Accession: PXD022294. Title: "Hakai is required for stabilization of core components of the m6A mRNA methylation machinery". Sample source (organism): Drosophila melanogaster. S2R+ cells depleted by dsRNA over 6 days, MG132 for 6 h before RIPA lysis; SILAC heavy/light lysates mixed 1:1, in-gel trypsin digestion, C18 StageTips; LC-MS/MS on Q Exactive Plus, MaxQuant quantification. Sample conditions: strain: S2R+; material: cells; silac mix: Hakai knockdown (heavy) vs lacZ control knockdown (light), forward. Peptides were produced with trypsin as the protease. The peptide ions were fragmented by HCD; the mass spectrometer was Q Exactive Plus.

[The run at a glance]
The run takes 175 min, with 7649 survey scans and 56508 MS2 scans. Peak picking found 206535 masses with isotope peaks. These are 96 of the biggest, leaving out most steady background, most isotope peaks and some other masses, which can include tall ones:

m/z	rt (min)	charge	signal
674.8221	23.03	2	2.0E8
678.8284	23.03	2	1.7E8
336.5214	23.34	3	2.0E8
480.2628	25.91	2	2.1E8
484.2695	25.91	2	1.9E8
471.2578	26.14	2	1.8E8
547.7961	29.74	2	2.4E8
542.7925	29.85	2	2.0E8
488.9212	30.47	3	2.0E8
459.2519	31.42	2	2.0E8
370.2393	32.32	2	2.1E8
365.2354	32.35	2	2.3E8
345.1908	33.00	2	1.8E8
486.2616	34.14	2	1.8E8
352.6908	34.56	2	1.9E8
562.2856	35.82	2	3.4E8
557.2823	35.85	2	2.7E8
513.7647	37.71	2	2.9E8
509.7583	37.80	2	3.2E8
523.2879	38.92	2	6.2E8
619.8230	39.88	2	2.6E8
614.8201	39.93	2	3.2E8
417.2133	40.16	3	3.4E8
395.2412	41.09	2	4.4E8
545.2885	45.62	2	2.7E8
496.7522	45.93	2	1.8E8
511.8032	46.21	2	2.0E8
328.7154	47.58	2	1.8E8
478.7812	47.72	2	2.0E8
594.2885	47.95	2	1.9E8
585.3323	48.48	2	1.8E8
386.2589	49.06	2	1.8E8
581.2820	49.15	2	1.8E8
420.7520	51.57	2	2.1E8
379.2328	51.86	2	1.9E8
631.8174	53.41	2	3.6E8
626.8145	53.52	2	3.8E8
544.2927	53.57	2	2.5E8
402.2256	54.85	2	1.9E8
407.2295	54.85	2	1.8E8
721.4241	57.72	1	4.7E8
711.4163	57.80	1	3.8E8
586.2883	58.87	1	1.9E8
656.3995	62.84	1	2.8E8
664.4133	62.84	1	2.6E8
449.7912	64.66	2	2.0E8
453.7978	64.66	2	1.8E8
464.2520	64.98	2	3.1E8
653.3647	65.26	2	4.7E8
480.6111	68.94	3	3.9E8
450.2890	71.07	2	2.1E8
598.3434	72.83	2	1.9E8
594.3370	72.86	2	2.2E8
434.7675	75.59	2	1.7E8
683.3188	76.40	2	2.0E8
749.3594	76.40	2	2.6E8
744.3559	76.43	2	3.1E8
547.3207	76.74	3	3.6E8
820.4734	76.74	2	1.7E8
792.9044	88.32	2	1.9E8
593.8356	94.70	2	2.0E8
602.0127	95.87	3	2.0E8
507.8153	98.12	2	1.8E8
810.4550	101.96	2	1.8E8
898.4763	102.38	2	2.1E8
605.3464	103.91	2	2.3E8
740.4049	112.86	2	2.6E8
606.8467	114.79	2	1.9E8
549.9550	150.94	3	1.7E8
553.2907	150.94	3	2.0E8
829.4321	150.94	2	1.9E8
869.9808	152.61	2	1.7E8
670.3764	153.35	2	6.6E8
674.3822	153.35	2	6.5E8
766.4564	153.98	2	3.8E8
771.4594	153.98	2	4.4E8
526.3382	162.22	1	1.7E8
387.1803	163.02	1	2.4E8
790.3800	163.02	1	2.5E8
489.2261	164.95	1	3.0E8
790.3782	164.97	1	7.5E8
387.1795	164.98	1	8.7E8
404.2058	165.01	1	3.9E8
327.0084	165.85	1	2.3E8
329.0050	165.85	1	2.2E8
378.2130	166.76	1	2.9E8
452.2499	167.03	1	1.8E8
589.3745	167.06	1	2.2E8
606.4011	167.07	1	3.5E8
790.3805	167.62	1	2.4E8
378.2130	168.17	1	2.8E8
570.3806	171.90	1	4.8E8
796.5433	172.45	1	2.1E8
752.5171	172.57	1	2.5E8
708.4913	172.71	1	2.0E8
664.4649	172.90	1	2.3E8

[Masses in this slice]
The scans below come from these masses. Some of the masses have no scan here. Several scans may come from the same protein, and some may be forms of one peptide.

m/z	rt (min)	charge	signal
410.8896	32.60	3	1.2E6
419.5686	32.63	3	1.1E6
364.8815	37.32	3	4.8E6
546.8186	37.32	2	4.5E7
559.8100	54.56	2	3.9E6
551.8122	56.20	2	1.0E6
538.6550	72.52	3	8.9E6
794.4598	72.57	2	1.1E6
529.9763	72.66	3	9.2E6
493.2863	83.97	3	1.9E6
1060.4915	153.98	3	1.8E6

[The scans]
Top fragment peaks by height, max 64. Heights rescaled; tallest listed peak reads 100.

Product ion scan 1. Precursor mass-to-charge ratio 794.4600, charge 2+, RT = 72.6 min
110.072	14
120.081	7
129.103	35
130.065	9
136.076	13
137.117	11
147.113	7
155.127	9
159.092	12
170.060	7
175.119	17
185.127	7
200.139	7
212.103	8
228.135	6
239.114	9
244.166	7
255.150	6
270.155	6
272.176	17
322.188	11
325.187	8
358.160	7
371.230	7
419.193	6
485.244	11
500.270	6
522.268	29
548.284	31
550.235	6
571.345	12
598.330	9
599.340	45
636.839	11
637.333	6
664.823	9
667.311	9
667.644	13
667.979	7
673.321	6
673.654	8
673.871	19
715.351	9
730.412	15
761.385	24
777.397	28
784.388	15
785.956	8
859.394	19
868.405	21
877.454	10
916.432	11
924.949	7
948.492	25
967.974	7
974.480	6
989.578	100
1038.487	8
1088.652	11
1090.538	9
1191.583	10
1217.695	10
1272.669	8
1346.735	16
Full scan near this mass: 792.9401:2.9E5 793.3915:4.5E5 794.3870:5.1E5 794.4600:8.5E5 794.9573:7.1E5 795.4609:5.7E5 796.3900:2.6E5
Best candidate: KLEEVPAYKEILR, 0.99
Protein: GH11341p (Rpn5, Q9V3Z4)
Assigned peaks:
imm. Y	136.076
y1	175.119
int. EEV	358.160
b3	371.230
b4	500.270
a5	571.345
b5	599.340
y11 2+	673.871
y12 2+	730.412
y8	989.578
y9	1088.652
y10	1217.695
y11	1346.735

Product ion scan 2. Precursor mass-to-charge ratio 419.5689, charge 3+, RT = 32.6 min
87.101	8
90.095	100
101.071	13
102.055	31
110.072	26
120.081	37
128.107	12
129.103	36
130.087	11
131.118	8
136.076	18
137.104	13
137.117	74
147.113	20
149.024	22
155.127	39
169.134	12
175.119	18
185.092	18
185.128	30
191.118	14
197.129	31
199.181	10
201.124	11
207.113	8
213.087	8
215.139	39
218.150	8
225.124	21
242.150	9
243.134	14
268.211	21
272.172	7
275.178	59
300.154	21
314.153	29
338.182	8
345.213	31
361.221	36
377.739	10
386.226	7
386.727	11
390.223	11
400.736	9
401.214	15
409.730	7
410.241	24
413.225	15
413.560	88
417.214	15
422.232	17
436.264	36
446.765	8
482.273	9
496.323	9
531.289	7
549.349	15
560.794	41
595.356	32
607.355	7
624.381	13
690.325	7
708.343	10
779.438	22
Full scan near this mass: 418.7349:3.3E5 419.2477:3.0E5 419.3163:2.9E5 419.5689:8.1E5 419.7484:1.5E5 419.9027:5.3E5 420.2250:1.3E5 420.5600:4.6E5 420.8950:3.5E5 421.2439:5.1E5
Best candidate: K(+8)C(nem)ITELK(+8)DR(+10), 0.99
Protein: GH11341p (Rpn5, Q9V3Z4)
Assigned peaks:
imm. E	102.055
y1	185.128
y4 2+	275.178
y2	300.154
y6 2+	390.223
p-H2O 3+	413.560
y3	436.264
y7 2+	446.765
y4	549.349
y8 2+	560.794
b5	708.343
y6	779.438

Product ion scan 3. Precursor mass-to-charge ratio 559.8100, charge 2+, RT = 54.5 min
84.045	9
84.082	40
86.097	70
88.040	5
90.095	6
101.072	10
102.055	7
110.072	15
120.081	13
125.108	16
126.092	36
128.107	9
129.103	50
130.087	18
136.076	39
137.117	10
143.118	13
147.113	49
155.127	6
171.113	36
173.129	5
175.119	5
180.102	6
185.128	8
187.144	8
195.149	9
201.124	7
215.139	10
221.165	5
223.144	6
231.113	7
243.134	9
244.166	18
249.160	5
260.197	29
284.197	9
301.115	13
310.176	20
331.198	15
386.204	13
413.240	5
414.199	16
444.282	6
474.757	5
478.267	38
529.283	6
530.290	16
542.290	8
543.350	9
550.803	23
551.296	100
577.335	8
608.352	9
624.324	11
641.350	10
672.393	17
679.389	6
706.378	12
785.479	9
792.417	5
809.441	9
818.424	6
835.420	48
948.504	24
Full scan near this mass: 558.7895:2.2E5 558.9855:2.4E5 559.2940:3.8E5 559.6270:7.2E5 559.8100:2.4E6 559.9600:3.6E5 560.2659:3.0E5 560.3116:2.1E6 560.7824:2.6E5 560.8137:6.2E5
Best candidate: (ac)-KLEEVPAYK, 0.90
Protein: GH11341p (Rpn5, Q9V3Z4)
Assigned peaks:
imm. E-H2O	84.045
imm. K-NH3	84.082
imm. L/I	86.097
imm. E	102.055
y1-H2O	129.103
y1-NH3	130.087
imm. Y	136.076
a1	143.118
y1	147.113
b1	171.113
int. LE-CO	215.139
int. LE	243.134
b2	284.197
y2	310.176
b3	413.240
y8 2+	474.757
y4	478.267
p-H2O 2+	550.803
p-NH3 2+	551.296
y5	577.335
b5-NH3	624.324
b5	641.350
y6	706.378
b7-NH3	792.417
b7	809.441
y7	835.420
y8	948.504

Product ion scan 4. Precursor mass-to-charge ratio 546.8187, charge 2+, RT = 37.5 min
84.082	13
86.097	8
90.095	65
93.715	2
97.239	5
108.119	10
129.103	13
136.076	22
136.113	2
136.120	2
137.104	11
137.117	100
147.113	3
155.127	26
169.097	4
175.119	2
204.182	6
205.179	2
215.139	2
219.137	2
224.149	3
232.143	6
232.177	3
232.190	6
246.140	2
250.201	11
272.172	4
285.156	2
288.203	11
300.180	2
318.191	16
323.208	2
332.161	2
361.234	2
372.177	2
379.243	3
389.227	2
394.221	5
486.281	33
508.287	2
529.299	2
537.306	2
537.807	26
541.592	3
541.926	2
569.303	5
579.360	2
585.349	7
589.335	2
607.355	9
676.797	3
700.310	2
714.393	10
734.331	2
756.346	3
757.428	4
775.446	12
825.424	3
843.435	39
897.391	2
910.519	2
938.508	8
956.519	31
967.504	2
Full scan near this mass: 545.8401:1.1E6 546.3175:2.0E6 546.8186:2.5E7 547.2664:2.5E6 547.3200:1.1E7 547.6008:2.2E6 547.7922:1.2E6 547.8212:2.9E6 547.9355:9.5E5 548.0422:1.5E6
Best candidate: K(+8)LEEVPAYK(+8), 0.99
Protein: GH11341p (Rpn5, Q9V3Z4)
Assigned peaks:
imm. L/I	86.097
imm. Y	136.076
y1-H2O	137.117
y1	155.127
int. PA	169.097
b2-H2O	232.190
b2	250.201
y2-H2O	300.180
y2	318.191
int. PAY	332.161
b3-H2O	361.234
int. LEE	372.177
b3	379.243
y3	389.227
y4	486.281
b4	508.287
p-H2O 2+	537.807
a5	579.360
y5	585.349
b5	607.355
y6	714.393
b7-H2O	757.428
b7	775.446
y7-H2O	825.424
y7	843.435
a8	910.519
b8	938.508
y8	956.519

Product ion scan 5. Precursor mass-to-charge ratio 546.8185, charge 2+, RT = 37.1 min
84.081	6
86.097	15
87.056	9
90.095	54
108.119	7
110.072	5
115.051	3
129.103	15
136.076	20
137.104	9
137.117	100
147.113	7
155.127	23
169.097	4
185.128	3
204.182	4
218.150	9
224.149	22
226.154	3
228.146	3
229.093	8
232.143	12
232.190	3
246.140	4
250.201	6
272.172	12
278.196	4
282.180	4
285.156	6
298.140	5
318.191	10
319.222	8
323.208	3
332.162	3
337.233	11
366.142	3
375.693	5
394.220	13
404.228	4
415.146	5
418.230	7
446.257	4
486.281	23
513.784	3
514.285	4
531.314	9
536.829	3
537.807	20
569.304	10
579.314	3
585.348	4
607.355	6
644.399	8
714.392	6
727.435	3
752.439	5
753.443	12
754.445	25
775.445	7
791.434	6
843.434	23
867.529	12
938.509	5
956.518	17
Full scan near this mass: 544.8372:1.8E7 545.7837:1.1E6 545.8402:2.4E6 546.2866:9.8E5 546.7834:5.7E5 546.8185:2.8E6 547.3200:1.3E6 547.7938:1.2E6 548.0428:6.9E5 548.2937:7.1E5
Same precursor as scan 4 and at about the same time. Recurring here: that scan's b8, y1, y2, y4, y5, y6, y7 and y8.
Best candidate: K(+8)LEEVPAYK(+8), 0.99
Protein: GH11341p (Rpn5, Q9V3Z4)
Assigned peaks:
imm. L/I	86.097
imm. Y	136.076
y1-H2O	137.117
y1	155.127
b2-H2O	232.190
b2	250.201
y2	318.191
int. PAY	332.162
y4	486.281
p-H2O 2+	537.807
y5	585.348
b5	607.355
y6	714.392
b7	775.445
y7	843.434
b8	938.509
y8	956.518

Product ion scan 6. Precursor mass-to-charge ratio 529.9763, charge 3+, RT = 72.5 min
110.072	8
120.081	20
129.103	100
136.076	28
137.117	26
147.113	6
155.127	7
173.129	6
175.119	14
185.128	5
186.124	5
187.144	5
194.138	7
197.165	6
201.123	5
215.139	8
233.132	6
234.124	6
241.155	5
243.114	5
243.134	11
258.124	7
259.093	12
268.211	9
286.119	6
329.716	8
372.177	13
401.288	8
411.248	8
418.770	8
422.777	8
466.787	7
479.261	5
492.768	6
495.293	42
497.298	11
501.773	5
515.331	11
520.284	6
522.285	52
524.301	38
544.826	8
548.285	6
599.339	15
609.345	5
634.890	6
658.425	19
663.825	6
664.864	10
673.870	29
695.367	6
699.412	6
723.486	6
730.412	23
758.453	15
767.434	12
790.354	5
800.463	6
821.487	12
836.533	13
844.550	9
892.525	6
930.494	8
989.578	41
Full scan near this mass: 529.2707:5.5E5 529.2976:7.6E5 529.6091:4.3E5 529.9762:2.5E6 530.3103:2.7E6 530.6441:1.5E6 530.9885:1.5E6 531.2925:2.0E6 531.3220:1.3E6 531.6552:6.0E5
Same neutral mass as scan 1, at another charge and at about the same time. Shared peaks include scan 1's b5, y1, y8, y11 2+ and y12 2+.
Best candidate: KLEEVPAYKEILR, 0.99
Protein: GH11341p (Rpn5, Q9V3Z4)
Assigned peaks:
imm. Y	136.076
y1	175.119
int. LE-CO	215.139
int. LE	243.134
int. EE	259.093
y5 2+	329.716
int. LEE	372.177
y3	401.288
y6 2+	411.248
y8 2+	495.293
p-NH3 3+	524.301
y9 2+	544.826
b5	599.339
y10 2+	609.345
y5	658.425
y11-H2O 2+	664.864
y11 2+	673.870
y12 2+	730.412
b7	767.434
y6	821.487
y7	892.525
b8	930.494
y8	989.578

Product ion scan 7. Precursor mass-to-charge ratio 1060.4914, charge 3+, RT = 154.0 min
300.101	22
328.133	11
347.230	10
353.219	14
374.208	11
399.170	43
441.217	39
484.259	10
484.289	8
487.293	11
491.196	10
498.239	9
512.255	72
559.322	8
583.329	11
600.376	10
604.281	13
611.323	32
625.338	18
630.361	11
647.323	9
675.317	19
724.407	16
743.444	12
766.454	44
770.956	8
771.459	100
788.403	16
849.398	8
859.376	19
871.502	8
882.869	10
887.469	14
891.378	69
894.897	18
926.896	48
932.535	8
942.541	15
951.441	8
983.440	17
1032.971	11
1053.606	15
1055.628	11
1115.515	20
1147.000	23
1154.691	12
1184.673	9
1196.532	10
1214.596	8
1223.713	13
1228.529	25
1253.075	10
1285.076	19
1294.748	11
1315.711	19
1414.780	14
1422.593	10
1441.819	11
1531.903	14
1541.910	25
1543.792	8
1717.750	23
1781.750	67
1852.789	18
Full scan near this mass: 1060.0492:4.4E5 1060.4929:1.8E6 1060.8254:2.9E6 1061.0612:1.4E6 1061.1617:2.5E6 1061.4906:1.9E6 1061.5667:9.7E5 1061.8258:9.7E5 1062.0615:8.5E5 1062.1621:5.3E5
Best candidate: LVC(nem)AVLYC(nem)VLAPFDNEQSDM(ox)M(ox)AHLSK, 0.99
Protein: GH11341p (Rpn5, Q9V3Z4)
Assigned peaks:
int. C(nem)A	300.101
int. VC(nem)	328.133
y3	347.230
int. VC(nem)A	399.170
b3	441.217
a4	484.259
y4	484.289
int. YC(nem)V	491.196
int. VC(nem)AV	498.239
b4	512.255
a5	583.329
int. VLYC(nem)	604.281
b5	611.323
b6	724.407
y7	849.398
y15-CH4SO 2+	859.376
y15-NH3 2+	882.869
b7	887.469
y15 2+	891.378
y16-CH4SO 2+	894.897
y16 2+	926.896
y17-CH4SO 2+	951.441
y17 2+	983.440
y18 2+	1032.971
y10-CH4SO	1115.515
y19 2+	1147.000
y20-CH4SO 2+	1196.532
b9	1214.596
y20 2+	1228.529
y21-CH4SO 2+	1253.075
y21 2+	1285.076
y12	1422.593
y15-CH4SO	1717.750
y15	1781.750
y16	1852.789

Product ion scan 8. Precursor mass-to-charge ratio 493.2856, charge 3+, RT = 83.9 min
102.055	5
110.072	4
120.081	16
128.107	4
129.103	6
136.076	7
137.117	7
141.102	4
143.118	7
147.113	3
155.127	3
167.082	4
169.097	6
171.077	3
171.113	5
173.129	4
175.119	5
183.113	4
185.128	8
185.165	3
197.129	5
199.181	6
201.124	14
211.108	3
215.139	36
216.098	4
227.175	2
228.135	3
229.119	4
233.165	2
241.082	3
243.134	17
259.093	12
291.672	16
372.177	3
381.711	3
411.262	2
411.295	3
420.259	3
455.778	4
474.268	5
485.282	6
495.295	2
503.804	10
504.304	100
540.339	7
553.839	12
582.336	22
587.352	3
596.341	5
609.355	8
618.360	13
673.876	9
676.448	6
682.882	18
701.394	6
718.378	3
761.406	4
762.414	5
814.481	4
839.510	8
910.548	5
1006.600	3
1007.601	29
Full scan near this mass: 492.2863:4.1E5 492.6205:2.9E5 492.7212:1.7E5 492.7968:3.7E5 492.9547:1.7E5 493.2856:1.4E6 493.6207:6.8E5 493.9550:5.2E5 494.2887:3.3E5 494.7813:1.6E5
Best candidate: LEEVPAYK(+8)EILR(+10), 0.99
Protein: GH11341p (Rpn5, Q9V3Z4)
Assigned peaks:
imm. E	102.055
imm. Y	136.076
int. PA-CO	141.102
int. PA	169.097
y1	185.128
int. VP	197.129
int. IL-CO	199.181
int. EV-CO	201.124
int. EV-H2O	211.108
a2	215.139
int. IL	227.175
int. EV	229.119
int. EE-H2O	241.082
b2	243.134
int. EE	259.093
b3	372.177
y3	411.295
y6 2+	420.259
y7 2+	455.778
y8-H2O 2+	495.295
y8 2+	504.304
y4	540.339
y9 2+	553.839
y10-H2O 2+	609.355
y10 2+	618.360
y11-H2O 2+	673.876
y5	676.448
y11 2+	682.882
y6	839.510
y7	910.548
y8	1007.601

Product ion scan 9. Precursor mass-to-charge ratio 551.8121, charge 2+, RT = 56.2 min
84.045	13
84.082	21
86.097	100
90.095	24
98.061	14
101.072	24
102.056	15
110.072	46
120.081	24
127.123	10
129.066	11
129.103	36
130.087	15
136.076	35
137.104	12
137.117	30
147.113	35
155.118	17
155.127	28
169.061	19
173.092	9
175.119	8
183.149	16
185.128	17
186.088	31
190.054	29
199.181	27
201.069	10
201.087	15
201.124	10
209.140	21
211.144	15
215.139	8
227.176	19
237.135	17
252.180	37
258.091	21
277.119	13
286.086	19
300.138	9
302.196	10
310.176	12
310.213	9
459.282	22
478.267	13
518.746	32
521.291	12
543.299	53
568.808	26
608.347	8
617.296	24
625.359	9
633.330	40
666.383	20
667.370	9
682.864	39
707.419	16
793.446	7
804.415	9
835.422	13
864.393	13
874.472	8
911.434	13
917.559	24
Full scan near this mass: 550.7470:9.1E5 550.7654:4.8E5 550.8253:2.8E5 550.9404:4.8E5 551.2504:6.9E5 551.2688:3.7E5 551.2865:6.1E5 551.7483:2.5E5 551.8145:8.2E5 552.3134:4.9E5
Best candidate: (+26)-KLEEVPAYK, 0.45; alternatively none of these, 0.55
Protein: GH11341p (Rpn5, Q9V3Z4), if the peptide is right
Assigned peaks:
imm. E-H2O	84.045
imm. K-NH3	84.082
imm. L/I	86.097
imm. E	102.056
a1	127.123
y1-H2O	129.103
y1-NH3	130.087
imm. Y	136.076
y1	147.113
b1	155.118
y2	310.176
y4	478.267
p-NH3 2+	543.299
b5	625.359
b7	793.446
y7	835.422

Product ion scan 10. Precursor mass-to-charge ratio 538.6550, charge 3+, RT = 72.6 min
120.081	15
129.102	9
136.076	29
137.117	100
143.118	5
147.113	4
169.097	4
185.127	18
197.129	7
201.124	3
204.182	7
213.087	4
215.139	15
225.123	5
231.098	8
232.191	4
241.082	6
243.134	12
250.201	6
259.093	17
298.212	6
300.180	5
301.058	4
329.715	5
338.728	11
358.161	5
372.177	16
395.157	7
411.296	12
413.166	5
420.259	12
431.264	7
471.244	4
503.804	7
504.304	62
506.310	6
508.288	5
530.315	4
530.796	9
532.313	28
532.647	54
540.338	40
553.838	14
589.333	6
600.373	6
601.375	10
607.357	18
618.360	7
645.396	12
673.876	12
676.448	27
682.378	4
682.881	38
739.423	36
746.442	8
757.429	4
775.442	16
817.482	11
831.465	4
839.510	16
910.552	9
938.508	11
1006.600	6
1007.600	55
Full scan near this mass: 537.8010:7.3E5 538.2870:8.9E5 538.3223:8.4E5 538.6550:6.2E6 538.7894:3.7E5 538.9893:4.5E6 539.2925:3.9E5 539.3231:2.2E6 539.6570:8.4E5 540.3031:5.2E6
Compared with scan 8, this peptide measures about 136.11 Da heavier. Recurring here: that scan's y6, y6 2+, y7, y8, y8 2+, y9 2+, y10 2+ and y11 2+. Moved by the same mass: scan 8's b3 to 508.288 (b4 here).
Best candidate: K(+8)LEEVPAYK(+8)EILR(+10), 0.99
Protein: GH11341p (Rpn5, Q9V3Z4)
Assigned peaks:
imm. Y	136.076
int. PA	169.097
y1	185.127
int. VP	197.129
int. LE-CO	215.139
int. LE-H2O	225.123
int. EE-CO	231.098
b2-H2O	232.191
int. EE-H2O	241.082
int. LE	243.134
b2	250.201
int. EE	259.093
y2	298.212
int. YK(+8)	300.180
y5 2+	338.728
int. EEV	358.161
int. LEE	372.177
y3	411.296
y6 2+	420.259
int. LEEV	471.244
y8 2+	504.304
b4	508.288
p-H2O 3+	532.647
y4	540.338
y9 2+	553.838
b5	607.357
y10 2+	618.360
y11-H2O 2+	673.876
y5	676.448
y11 2+	682.881
y12 2+	739.423
b7-H2O	757.429
b7	775.442
y6	839.510
y7	910.552
b8	938.508
y8	1007.600

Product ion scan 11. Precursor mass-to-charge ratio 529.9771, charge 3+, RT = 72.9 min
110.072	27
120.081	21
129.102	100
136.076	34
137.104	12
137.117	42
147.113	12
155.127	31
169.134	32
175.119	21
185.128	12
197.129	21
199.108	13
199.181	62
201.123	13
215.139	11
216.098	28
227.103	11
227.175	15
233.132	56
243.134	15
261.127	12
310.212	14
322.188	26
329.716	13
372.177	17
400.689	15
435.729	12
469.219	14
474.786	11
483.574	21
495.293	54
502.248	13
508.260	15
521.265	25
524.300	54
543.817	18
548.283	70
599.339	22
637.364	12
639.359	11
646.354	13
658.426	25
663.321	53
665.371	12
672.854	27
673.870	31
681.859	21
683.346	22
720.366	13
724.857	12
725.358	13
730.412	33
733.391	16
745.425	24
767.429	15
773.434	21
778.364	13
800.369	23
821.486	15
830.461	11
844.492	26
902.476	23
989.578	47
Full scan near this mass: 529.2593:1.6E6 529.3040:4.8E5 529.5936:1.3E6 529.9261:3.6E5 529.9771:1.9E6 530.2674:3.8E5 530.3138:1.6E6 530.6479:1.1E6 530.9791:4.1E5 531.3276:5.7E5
The same precursor as scan 6 and at about the same time. The peaks in common include scan 6's y1, y5, y5 2+, y6, y8, y8 2+, y11 2+ and y12 2+.
Best candidate: KLEEVPAYKEILR, 0.99
Protein: GH11341p (Rpn5, Q9V3Z4)
Assigned peaks:
imm. Y	136.076
y1	175.119
y5 2+	329.716
int. LEE	372.177
y8 2+	495.293
p-NH3 3+	524.300
b5	599.339
y5	658.426
y11 2+	673.870
y12 2+	730.412
b7	767.429
y6	821.486
y8	989.578

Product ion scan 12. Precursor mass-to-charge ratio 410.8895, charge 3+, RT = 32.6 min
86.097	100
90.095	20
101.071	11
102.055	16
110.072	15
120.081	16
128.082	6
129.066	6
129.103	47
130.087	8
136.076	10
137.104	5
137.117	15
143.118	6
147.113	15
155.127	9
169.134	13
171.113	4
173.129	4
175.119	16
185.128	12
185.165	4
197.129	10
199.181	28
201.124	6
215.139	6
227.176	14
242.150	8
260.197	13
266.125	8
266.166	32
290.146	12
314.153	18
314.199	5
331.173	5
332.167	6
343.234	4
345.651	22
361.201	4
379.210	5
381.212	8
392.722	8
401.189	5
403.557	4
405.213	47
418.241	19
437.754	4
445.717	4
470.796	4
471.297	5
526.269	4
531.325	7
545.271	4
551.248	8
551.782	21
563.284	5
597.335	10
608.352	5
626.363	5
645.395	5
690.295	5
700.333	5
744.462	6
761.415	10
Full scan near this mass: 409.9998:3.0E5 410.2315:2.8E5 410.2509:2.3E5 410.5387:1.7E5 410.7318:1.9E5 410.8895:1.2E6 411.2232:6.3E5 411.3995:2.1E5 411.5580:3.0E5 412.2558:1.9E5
Best candidate: KC(nem)ITELKDR, 0.99
Protein: GH11341p (Rpn5, Q9V3Z4)
Assigned peaks:
imm. L/I	86.097
imm. E	102.055
y1	175.119
y4 2+	266.166
y2	290.146
y6 2+	381.212
p-NH3 3+	405.213
y3	418.241
y7 2+	437.754
y4	531.325
y8 2+	551.782
b5	700.333
y6	761.415

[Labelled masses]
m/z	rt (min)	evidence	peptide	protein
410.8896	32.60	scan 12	KC(nem)ITELKDR	Rpn5
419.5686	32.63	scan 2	K(+8)C(nem)ITELK(+8)DR(+10)	Rpn5
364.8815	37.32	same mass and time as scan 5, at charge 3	K(+8)LEEVPAYK(+8)	Rpn5
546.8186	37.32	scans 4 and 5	K(+8)LEEVPAYK(+8)	Rpn5
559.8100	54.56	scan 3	(ac)-KLEEVPAYK	Rpn5
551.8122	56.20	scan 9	(+26)-KLEEVPAYK (only a guess)	Rpn5, if the peptide is right
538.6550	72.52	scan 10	K(+8)LEEVPAYK(+8)EILR(+10)	Rpn5
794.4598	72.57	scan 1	KLEEVPAYKEILR	Rpn5
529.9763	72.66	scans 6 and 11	KLEEVPAYKEILR	Rpn5
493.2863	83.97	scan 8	LEEVPAYK(+8)EILR(+10)	Rpn5
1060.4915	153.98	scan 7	LVC(nem)AVLYC(nem)VLAPFDNEQSDM(ox)M(ox)AHLSK	Rpn5

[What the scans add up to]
- Scans 1, 2, 3, 4, 5, 6, 7, 8, 10, 11 and 12: 5 peptides of GH11341p (Rpn5, Q9V3Z4). These scans cover residues 314-339, 342-354 and 390-398 of its 502 residues. Scan 9 may belong here too.